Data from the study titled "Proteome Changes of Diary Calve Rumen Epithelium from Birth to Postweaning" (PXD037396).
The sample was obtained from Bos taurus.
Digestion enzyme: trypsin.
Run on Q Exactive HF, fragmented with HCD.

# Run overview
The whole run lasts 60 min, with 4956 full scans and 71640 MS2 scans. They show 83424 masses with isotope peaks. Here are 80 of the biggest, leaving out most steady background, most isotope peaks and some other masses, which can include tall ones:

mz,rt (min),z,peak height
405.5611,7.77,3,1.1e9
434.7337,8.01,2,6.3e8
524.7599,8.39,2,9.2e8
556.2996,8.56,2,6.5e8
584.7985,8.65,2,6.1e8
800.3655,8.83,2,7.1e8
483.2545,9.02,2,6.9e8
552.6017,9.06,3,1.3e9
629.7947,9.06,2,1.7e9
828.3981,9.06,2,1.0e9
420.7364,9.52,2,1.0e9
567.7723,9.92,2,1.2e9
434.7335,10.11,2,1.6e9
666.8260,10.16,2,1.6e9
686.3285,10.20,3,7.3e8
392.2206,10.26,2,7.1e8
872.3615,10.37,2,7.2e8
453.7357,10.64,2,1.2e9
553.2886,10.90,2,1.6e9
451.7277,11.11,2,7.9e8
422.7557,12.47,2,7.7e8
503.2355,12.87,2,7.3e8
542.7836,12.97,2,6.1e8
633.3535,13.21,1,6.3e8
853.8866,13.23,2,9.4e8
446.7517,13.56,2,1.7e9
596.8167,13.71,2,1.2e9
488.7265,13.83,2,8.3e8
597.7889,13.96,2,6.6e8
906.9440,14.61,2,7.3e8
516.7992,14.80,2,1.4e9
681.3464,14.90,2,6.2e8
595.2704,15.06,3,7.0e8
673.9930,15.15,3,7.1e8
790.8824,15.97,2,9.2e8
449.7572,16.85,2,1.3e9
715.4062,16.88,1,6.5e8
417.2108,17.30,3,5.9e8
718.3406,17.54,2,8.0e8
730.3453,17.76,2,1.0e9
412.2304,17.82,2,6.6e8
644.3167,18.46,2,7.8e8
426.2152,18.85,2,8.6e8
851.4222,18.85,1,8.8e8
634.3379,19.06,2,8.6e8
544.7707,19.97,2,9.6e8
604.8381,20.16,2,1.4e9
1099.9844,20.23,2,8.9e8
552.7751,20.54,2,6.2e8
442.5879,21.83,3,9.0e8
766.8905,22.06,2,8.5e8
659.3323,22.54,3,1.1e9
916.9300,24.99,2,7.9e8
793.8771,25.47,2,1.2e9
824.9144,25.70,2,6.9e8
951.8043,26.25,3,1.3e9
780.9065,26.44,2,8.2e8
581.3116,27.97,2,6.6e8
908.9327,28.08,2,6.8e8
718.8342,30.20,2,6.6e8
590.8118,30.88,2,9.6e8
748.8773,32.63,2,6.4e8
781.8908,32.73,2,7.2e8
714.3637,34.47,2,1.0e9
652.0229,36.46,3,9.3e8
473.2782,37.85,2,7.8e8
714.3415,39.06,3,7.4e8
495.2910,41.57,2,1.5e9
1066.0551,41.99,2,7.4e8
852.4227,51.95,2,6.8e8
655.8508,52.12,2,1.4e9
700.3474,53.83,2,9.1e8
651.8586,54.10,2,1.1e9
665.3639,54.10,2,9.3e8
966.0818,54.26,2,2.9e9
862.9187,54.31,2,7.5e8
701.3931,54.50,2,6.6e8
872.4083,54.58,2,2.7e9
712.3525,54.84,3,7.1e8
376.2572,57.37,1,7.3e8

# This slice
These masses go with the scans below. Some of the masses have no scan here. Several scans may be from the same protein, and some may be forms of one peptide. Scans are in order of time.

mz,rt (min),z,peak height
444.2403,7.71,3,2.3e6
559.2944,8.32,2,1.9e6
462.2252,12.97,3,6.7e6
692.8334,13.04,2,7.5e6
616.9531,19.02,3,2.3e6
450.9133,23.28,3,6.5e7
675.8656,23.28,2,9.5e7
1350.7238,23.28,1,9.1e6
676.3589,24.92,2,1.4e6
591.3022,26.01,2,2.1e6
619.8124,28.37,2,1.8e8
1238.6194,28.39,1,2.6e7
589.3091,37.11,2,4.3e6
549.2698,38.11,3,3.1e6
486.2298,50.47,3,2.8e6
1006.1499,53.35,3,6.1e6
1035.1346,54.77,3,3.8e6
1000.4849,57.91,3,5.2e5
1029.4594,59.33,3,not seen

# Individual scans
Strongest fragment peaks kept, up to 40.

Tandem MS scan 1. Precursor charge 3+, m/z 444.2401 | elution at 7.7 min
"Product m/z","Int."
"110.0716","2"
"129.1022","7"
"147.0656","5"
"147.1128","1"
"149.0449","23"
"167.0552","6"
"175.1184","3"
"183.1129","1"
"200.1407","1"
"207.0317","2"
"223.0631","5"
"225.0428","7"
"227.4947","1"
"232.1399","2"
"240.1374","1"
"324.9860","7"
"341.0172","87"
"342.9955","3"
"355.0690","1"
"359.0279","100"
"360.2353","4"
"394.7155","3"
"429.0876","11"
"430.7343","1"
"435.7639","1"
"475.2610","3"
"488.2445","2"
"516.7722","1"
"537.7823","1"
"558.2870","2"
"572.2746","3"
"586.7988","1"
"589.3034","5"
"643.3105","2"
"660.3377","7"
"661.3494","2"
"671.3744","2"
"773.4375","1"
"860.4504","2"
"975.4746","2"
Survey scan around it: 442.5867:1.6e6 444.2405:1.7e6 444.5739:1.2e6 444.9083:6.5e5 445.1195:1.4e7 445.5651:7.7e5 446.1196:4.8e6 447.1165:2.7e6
Best candidate: KQVDSLANDKGR (fairly confident)
Protein: KRT4 protein (KRT4, A4IFP2)
Annotated peaks:
660.3377 → y6
589.3034 → y5
360.2353 → y3
475.2610 → y4
572.2746 → y5-NH3
175.1184 → y1
558.2870 → b5
643.3105 → y6-NH3
975.4746 → y9
232.1399 → y2
860.4504 → y8
488.2445 → y9^2
671.3744 → b6
773.4375 → y7
430.7343 → y8^2
537.7823 → y10^2
240.1374 → b2-NH3

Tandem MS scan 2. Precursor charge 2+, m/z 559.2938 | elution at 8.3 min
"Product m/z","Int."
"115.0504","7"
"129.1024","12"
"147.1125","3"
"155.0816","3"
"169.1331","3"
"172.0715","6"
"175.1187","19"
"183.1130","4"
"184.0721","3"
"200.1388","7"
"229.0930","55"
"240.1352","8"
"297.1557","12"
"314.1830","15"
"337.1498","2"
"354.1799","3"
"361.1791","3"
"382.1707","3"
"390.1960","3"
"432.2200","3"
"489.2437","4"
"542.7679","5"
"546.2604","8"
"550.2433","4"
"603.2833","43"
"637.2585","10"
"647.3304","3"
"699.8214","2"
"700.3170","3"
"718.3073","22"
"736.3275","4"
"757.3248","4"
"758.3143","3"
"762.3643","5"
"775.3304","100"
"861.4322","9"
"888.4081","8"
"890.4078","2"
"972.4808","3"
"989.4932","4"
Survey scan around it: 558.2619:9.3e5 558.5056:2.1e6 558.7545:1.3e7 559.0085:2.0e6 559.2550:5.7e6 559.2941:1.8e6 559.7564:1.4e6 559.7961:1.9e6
Compared with scan 1, the neutral mass is about 213.13 Da lighter. Moved by the same mass: that scan's y3 to 147.1125 (y1 here), y8 to 647.3304 (y6 here), y9 to 762.3643 (y7 here).
Best candidate: KQVDSLANDK (fairly confident)
Protein: KRT4 protein (KRT4, A4IFP2)
Annotated peaks:
129.1024 → y1-H2O
861.4322 → y8
240.1352 → b2-NH3
762.3643 → y7
989.4932 → y9
147.1125 → y1
647.3304 → y6

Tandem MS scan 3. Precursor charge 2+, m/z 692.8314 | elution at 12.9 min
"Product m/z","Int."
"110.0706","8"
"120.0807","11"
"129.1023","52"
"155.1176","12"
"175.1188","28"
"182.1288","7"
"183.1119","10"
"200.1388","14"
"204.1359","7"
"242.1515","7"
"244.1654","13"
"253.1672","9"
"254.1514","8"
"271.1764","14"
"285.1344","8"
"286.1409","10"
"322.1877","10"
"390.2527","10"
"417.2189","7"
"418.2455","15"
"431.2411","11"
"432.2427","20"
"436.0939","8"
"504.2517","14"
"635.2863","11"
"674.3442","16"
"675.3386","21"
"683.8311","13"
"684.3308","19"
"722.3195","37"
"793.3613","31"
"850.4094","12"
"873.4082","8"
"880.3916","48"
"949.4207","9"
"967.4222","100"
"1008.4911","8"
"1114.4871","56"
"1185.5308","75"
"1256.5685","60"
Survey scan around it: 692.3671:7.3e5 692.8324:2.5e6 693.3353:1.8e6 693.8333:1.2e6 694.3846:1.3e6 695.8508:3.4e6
Best candidate: KAAFSSASMSGGAGR (confident)
Protein: KRT4 protein (KRT4, A4IFP2)
Annotated peaks:
967.4222 → y11
1185.5308 → y13
1256.5685 → y14
1114.4871 → y12
880.3916 → y10
722.3195 → y8
793.3613 → y9
175.1188 → y1
684.3308 → parent-H2O^2 isotope
418.2455 → b4
200.1388 → b2
504.2517 → y6
271.1764 → b3
683.8311 → parent-H2O^2
120.0807 → imm. F
635.2863 → y7
183.1119 → b2-NH3
949.4207 → y11-H2O
253.1672 → b3-H2O
254.1514 → b3-NH3
417.2189 → y5
182.1288 → b2-H2O

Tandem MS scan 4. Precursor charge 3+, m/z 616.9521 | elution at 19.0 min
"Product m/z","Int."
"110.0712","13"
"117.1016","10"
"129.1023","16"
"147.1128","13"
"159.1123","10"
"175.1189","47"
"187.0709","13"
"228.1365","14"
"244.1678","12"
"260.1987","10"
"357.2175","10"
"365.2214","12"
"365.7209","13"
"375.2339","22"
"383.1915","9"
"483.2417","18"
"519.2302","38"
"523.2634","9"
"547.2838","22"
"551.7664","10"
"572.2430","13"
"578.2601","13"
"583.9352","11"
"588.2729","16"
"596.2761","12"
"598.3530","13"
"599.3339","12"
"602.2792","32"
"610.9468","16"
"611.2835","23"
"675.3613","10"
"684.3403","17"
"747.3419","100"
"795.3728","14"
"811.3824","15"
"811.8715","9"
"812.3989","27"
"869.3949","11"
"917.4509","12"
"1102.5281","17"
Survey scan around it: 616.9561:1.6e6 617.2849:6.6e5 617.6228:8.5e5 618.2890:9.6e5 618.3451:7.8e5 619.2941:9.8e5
Best candidate: VQQLQTSVDQHGDSLR, carrying a calcium ion in place of two protons (+37.947 Da) at an undetermined site (tentative)
Protein: KRT4 protein (KRT4, A4IFP2), if the peptide is right
Annotated peaks:
747.3419 → y13^2
175.1189 → y1
812.3989 → y7
611.2835 → parent-NH3^3
375.2339 → y3
547.2838 → y5
684.3403 → y6
610.9468 → parent-H2O^3
228.1365 → b2
795.3728 → y7-NH3
110.0712 → imm. H
583.9352 → y15^3
357.2175 → y3-H2O

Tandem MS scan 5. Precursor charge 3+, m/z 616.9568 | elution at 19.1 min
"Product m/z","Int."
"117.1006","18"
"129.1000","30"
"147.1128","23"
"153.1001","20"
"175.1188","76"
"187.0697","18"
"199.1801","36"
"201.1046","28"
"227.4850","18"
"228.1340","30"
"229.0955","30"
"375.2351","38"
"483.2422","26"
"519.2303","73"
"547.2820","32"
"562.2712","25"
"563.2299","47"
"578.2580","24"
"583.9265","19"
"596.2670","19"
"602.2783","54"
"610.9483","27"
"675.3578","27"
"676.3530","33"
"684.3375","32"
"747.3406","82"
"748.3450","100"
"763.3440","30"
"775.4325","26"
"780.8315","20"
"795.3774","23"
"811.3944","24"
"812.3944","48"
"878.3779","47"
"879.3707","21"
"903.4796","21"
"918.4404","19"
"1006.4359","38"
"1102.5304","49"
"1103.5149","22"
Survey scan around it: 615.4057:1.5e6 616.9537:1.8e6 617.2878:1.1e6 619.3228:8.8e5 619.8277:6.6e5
Best candidate: VQQLQTSVDQHGDSLR + a calcium ion in place of two protons (+37.947 Da) (site open) (tentative)
Protein: KRT4 protein (KRT4, A4IFP2), if the peptide is right
Annotated peaks:
747.3406 → y13^2
175.1188 → y1
812.3944 → y7
375.2351 → y3
684.3375 → y6
547.2820 → y5
228.1340 → b2
610.9483 → parent-H2O^3
795.3774 → y7-NH3

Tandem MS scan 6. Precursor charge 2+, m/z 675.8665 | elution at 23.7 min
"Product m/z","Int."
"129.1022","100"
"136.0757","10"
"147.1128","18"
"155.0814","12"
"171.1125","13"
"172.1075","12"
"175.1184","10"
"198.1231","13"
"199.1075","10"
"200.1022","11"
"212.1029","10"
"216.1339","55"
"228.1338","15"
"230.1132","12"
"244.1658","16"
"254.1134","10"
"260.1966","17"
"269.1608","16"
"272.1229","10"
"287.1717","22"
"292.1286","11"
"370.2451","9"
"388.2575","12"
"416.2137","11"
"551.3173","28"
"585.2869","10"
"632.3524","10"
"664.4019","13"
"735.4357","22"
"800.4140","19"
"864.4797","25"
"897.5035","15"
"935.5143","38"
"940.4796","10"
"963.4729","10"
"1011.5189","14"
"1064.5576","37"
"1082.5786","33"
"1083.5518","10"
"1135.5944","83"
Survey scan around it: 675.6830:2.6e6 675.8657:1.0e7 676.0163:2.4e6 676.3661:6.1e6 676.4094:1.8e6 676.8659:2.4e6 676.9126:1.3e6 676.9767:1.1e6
Best candidate: SKAEAEALYQIK (confident)
Protein: KRT4 protein (KRT4, A4IFP2)
Annotated peaks:
129.1022 → y1-H2O
1135.5944 → y10
216.1339 → b2
935.5143 → y8
1064.5576 → y9
551.3173 → y4
864.4797 → y7
287.1717 → b3
735.4357 → y6
800.4140 → b8
147.1128 → y1
260.1966 → y2
269.1608 → b3-H2O
198.1231 → b2-H2O
664.4019 → y5
388.2575 → y3
292.1286 → internal-YQ
416.2137 → b4
136.0757 → imm. Y
963.4729 → b9
272.1229 → internal-AEA
199.1075 → b2-NH3
254.1134 → internal-AEA-H2O
632.3524 → y11^2
370.2451 → y3-H2O

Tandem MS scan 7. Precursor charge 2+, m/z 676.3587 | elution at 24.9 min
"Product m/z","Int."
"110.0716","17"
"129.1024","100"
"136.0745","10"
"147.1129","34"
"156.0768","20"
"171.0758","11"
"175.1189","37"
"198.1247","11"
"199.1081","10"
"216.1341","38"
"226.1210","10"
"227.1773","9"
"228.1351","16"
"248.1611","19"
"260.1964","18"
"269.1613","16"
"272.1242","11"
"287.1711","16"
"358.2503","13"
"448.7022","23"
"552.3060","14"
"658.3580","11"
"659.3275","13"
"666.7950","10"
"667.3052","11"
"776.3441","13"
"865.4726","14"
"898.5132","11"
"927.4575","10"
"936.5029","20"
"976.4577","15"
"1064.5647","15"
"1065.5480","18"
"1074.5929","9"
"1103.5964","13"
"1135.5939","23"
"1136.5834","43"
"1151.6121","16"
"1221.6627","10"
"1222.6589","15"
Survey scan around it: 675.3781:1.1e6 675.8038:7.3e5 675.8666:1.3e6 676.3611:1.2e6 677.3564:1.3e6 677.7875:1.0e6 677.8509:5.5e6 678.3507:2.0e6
Relative to scan 6, this peptide measures about 0.98 Da heavier. Recurring here: that scan's b2, b3, y1 and y2. Moved by the same mass: that scan's y4 to 552.3060, y7 to 865.4726, y8 to 936.5029, y9 to 1065.5480, y10 to 1136.5834.
Best candidate: SKAEAEALYQ(deam)IK (confident)
Protein: KRT4 protein (KRT4, A4IFP2)
Annotated peaks:
129.1024 → y1-H2O
1136.5834 → y10
216.1341 → b2
147.1129 → y1
936.5029 → y8
1065.5480 → y9
260.1964 → y2
287.1711 → b3
269.1613 → b3-H2O
865.4726 → y7
552.3060 → y4
198.1247 → b2-H2O
272.1242 → internal-AEA
136.0745 → imm. Y
199.1081 → b2-NH3

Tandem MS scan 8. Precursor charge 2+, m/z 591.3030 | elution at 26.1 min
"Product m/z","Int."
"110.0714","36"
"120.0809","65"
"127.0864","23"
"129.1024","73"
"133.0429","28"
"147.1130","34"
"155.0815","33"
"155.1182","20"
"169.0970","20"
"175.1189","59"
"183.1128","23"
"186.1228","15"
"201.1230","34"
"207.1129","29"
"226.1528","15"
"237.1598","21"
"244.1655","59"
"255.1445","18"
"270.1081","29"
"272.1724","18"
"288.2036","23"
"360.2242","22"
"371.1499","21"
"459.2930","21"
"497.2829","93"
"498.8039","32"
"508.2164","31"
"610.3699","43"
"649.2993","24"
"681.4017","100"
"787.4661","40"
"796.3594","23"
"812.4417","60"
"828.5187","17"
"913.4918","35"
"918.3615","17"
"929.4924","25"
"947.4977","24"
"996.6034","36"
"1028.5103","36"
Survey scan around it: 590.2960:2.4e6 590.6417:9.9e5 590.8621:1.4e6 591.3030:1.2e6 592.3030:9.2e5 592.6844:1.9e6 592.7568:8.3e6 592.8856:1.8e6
Best candidate: FSC(cam)GSAIVGGVK (fairly confident)
Protein: KRT4 protein (KRT4, A4IFP2)
Annotated peaks:
129.1024 → y1-H2O
120.0809 → imm. F
787.4661 → y9
147.1130 → y1
207.1129 → a2
133.0429 → imm. C(cam)
929.4924 → y10-H2O
947.4977 → y10
360.2242 → y4
459.2930 → y5

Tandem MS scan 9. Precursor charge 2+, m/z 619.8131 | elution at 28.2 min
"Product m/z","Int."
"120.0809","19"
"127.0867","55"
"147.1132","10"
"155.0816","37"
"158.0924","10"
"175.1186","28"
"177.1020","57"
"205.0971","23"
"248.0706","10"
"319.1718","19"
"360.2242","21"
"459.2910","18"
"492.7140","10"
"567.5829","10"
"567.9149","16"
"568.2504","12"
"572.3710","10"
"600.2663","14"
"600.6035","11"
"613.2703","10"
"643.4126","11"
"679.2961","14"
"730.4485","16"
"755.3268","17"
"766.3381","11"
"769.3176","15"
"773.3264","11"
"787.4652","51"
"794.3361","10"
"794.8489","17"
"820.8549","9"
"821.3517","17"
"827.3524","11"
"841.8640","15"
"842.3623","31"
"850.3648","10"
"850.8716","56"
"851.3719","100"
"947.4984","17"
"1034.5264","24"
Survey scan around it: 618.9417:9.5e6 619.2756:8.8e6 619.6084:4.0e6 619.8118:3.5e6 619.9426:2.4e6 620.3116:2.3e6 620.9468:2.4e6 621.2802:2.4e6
Against scan 8, the neutral mass is about 57.02 Da heavier. The peaks in common include that scan's y1, y4, y5, y9 and y10.
Best candidate: GFSC(cam)GSAIVGGVK (confident)
Protein: KRT4 protein (KRT4, A4IFP2)
Annotated peaks:
177.1020 → a2
787.4652 → y9
1034.5264 → y11
205.0971 → b2
360.2242 → y4
120.0809 → imm. F
459.2910 → y5
947.4984 → y10
730.4485 → y8
643.4126 → y7
572.3710 → y6
147.1132 → y1

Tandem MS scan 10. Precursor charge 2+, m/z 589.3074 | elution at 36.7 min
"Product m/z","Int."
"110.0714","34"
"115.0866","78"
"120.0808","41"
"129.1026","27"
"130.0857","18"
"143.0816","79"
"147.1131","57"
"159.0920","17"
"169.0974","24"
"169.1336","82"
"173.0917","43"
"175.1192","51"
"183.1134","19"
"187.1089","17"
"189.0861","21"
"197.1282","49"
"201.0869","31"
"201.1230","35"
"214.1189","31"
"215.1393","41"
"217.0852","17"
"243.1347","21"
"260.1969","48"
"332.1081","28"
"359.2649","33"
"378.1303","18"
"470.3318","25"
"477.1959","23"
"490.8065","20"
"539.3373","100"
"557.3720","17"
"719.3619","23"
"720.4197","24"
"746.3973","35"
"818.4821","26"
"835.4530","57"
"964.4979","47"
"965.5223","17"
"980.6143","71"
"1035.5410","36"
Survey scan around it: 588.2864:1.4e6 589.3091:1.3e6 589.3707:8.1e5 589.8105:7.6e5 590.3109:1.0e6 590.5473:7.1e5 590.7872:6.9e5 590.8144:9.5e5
Best candidate: AAAEN(deam)DFVVLK (confident)
Protein: KRT4 protein (KRT4, A4IFP2)
Annotated peaks:
143.0816 → b2
115.0866 → a2
835.4530 → y7
147.1131 → y1
260.1969 → y2
964.4979 → y8
120.0808 → imm. F
1035.5410 → y9
359.2649 → y3
214.1189 → b3
129.1026 → y1-H2O
477.1959 → internal-N(deam)DFV
130.0857 → y1-NH3
378.1303 → internal-N(deam)DF

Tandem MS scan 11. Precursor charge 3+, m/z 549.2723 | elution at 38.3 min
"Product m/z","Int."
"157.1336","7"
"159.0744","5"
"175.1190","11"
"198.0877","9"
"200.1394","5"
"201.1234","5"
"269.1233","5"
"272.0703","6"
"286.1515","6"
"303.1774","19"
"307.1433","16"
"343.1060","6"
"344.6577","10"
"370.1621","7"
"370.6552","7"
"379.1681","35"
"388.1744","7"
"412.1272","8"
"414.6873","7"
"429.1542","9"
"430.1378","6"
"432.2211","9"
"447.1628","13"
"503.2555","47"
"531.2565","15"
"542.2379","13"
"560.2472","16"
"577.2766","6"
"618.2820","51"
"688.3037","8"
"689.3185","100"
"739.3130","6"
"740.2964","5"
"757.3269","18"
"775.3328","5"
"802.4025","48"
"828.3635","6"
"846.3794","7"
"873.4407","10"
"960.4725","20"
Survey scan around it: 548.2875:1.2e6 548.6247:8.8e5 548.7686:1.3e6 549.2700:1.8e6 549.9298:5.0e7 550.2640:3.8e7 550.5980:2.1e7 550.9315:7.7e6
Best candidate: QC(cam)ATLQAAIADAEQR (confident)
Protein: a variant or close relative of KRT4 protein (KRT4, A4IFP2)
Annotated peaks:
689.3185 → y6
618.2820 → y5
802.4025 → y7
503.2555 → y4
303.1774 → y2
175.1190 → y1
873.4407 → y8
432.2211 → y3
343.1060 → b3-NH3
286.1515 → y2-NH3
272.0703 → b2-NH3

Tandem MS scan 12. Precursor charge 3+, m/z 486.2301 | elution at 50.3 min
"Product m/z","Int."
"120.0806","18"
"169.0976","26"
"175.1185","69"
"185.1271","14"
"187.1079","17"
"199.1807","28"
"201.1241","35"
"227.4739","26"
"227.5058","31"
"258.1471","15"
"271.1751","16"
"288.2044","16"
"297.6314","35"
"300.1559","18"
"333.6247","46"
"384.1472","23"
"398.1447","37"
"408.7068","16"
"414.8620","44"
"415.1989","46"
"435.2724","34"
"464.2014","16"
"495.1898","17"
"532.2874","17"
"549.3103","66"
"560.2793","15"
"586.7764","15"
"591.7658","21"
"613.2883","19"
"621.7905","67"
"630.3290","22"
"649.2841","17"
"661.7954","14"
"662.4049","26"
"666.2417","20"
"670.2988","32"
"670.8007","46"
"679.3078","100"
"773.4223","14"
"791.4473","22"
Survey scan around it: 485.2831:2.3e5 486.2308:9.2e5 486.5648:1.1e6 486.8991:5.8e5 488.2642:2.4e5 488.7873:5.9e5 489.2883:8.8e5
Best candidate: VDALNDEINFLR and a calcium ion in place of two protons (+37.947 Da), position not fixed by the fragments (fairly confident)
Protein: KRT4 protein (KRT4, A4IFP2)
Annotated peaks:
679.3078 → y11^2
175.1185 → y1
621.7905 → y10^2
549.3103 → y4
670.8007 → y11-NH3^2
415.1989 → y10^3 isotope
414.8620 → y10^3
435.2724 → y3
670.2988 → y11-H2O^2
662.4049 → y5
791.4473 → y6
666.2417 → b6
613.2883 → y10-NH3^2
300.1559 → internal-DAL
120.0806 → imm. F
187.1079 → a2
532.2874 → y4-NH3
271.1751 → y2-NH3
288.2044 → y2
464.2014 → y7-NH3^2
258.1471 → a3
185.1271 → internal-AL
773.4223 → y6-H2O

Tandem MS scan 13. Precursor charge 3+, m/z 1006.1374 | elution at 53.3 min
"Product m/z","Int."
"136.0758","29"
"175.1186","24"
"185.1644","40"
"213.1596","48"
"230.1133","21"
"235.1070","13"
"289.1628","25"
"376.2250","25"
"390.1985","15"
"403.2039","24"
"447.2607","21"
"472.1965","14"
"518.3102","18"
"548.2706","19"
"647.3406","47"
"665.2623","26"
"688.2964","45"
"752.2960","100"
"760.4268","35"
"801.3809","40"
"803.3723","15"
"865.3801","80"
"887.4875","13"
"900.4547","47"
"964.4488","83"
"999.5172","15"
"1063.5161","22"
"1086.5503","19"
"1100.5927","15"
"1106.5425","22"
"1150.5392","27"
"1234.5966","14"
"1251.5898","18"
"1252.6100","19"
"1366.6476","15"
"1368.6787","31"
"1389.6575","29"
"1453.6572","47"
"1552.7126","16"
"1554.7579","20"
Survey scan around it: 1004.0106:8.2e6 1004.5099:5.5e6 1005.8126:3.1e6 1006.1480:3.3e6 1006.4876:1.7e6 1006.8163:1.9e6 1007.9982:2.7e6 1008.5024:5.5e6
Best candidate: VLYAAELSQMQTQ(deam)VSDTSVVLSM(ox)DNNR (doubtful); VLYAAELSQMQ(deam)TQVSDTSVVLSM(ox)DNNR (doubtful)
The doubt is over which residue is modified.
Protein: KRT4 protein (KRT4, A4IFP2), if the peptide is right
Annotated peaks for the leading candidate:
752.2960 → y6
964.4488 → y8
865.3801 → y7
213.1596 → b2
647.3406 → b6
1453.6572 → y13
900.4547 → y8-CH4SO
688.2964 → y6-CH4SO
801.3809 → y7-CH4SO
185.1644 → a2
760.4268 → b7
1389.6575 → y13-CH4SO
136.0758 → imm. Y
1150.5392 → y10
665.2623 → y5
376.2250 → b3
289.1628 → y2
403.2039 → y3
175.1186 → y1
1063.5161 → y9
1106.5425 → b10
230.1133 → internal-QT
447.2607 → b4
1086.5503 → y10-CH4SO
1251.5898 → y11
1552.7126 → y14
999.5172 → y9-CH4SO
1366.6476 → y12
1234.5966 → b11
235.1070 → internal-YA

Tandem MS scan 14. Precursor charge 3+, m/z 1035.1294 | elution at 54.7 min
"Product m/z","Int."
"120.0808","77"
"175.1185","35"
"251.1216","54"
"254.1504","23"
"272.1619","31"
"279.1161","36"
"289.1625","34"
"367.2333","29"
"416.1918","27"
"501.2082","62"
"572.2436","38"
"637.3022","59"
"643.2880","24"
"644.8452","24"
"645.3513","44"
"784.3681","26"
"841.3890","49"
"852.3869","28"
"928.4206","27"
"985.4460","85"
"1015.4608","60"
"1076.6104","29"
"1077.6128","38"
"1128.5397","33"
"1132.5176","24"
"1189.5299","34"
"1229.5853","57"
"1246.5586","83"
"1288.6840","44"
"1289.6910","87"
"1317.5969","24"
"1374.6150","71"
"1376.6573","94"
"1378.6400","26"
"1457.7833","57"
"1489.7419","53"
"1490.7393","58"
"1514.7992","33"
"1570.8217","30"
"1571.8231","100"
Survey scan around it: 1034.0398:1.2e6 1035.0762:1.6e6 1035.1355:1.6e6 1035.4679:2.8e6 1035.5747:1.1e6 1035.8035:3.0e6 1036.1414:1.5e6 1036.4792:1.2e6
Best candidate: QGAGFGAAGGFGAAGGFGSGFGAGGFGSGFGGSFGGR (fairly confident)
Protein: KRT4 protein (KRT4, A4IFP2)
Annotated peaks:
985.4460 → y11
1246.5586 → y14
120.0808 → imm. F
1374.6150 → y16
501.2082 → b6-NH3
637.3022 → y7
841.3890 → y9
572.2436 → b7-NH3
175.1185 → y1
1189.5299 → y13
289.1625 → y3
928.4206 → y10
784.3681 → y8
1132.5176 → y12
643.2880 → b8-NH3
1317.5969 → y15

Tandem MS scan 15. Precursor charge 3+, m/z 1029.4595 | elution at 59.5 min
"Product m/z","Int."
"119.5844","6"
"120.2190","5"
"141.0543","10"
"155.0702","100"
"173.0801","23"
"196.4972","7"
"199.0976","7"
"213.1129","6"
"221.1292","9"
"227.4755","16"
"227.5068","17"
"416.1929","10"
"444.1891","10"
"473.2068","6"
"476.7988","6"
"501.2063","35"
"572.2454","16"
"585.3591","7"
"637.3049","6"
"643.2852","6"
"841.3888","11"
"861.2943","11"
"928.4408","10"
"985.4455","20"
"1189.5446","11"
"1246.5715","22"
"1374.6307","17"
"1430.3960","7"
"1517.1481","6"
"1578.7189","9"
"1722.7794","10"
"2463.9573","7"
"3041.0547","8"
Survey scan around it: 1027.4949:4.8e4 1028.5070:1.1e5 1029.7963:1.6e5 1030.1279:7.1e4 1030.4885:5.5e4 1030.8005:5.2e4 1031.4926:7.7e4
Best candidate: unidentified

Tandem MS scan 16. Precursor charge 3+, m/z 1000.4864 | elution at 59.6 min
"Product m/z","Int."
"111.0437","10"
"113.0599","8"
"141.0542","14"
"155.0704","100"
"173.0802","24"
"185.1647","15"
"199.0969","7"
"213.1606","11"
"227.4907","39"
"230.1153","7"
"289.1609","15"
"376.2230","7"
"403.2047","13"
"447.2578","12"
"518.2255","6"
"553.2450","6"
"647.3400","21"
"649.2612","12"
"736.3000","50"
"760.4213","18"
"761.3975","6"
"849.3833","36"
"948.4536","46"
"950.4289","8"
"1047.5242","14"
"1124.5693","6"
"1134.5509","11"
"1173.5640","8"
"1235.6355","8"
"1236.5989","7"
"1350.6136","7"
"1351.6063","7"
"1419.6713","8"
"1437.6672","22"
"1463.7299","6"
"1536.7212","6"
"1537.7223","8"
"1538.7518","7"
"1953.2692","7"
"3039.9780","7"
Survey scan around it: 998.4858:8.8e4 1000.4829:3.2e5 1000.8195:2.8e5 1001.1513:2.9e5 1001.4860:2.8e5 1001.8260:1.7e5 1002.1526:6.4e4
Best candidate: VLYAAELSQMQTQVSDTSVVLSMDNNR (confident)
Protein: KRT4 protein (KRT4, A4IFP2)
Annotated peaks:
736.3000 → y6
948.4536 → y8
849.3833 → y7
1437.6672 → y13
647.3400 → b6
760.4213 → b7
185.1647 → a2
289.1609 → y2
1047.5242 → y9
403.2047 → y3
447.2578 → b4
649.2612 → y5
1134.5509 → y10
213.1606 → b2
1419.6713 → y13-H2O
1537.7223 → y14 isotope
1351.6063 → y12 isotope
376.2230 → b3
1350.6136 → y12
518.2255 → y4
1536.7212 → y14
1463.7299 → b13

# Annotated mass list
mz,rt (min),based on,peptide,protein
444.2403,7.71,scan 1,KQVDSLANDKGR,KRT4
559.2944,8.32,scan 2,KQVDSLANDK,KRT4
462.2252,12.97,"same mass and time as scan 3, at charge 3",KAAFSSASMSGGAGR,KRT4
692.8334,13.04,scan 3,KAAFSSASMSGGAGR,KRT4
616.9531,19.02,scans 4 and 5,VQQLQTSVDQHGDSLR with a calcium ion in place of two protons (+37.947 Da) (unlocalised) (only a guess),"KRT4, if the peptide is right"
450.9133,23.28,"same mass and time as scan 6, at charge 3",SKAEAEALYQIK,KRT4
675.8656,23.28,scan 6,SKAEAEALYQIK,KRT4
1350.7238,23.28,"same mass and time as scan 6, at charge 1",SKAEAEALYQIK,KRT4
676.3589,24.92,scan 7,SKAEAEALYQ(deam)IK,KRT4
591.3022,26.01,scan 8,FSC(cam)GSAIVGGVK,KRT4
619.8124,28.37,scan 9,GFSC(cam)GSAIVGGVK,KRT4
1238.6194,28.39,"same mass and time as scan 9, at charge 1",GFSC(cam)GSAIVGGVK,KRT4
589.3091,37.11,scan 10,AAAEN(deam)DFVVLK,KRT4
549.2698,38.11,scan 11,QC(cam)ATLQAAIADAEQR,a variant or close relative of KRT4
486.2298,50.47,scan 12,"VDALNDEINFLR, carrying a calcium ion in place of two protons (+37.947 Da) at an undetermined site",KRT4
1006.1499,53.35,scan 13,VLYAAELSQMQTQ(deam)VSDTSVVLSM(ox)DNNR (only a guess),"KRT4, if the peptide is right"
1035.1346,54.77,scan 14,QGAGFGAAGGFGAAGGFGSGFGAGGFGSGFGGSFGGR,KRT4
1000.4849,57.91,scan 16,VLYAAELSQMQTQVSDTSVVLSMDNNR,KRT4
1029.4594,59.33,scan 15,not assigned,-

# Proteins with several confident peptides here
- Scans 1, 2, 3, 6, 7, 8, 9, 10, 11, 12, 14 and 16: 11 peptides of KRT4 protein (KRT4, A4IFP2) or of its close relatives. Scans 4, 5 and 13 may belong here too.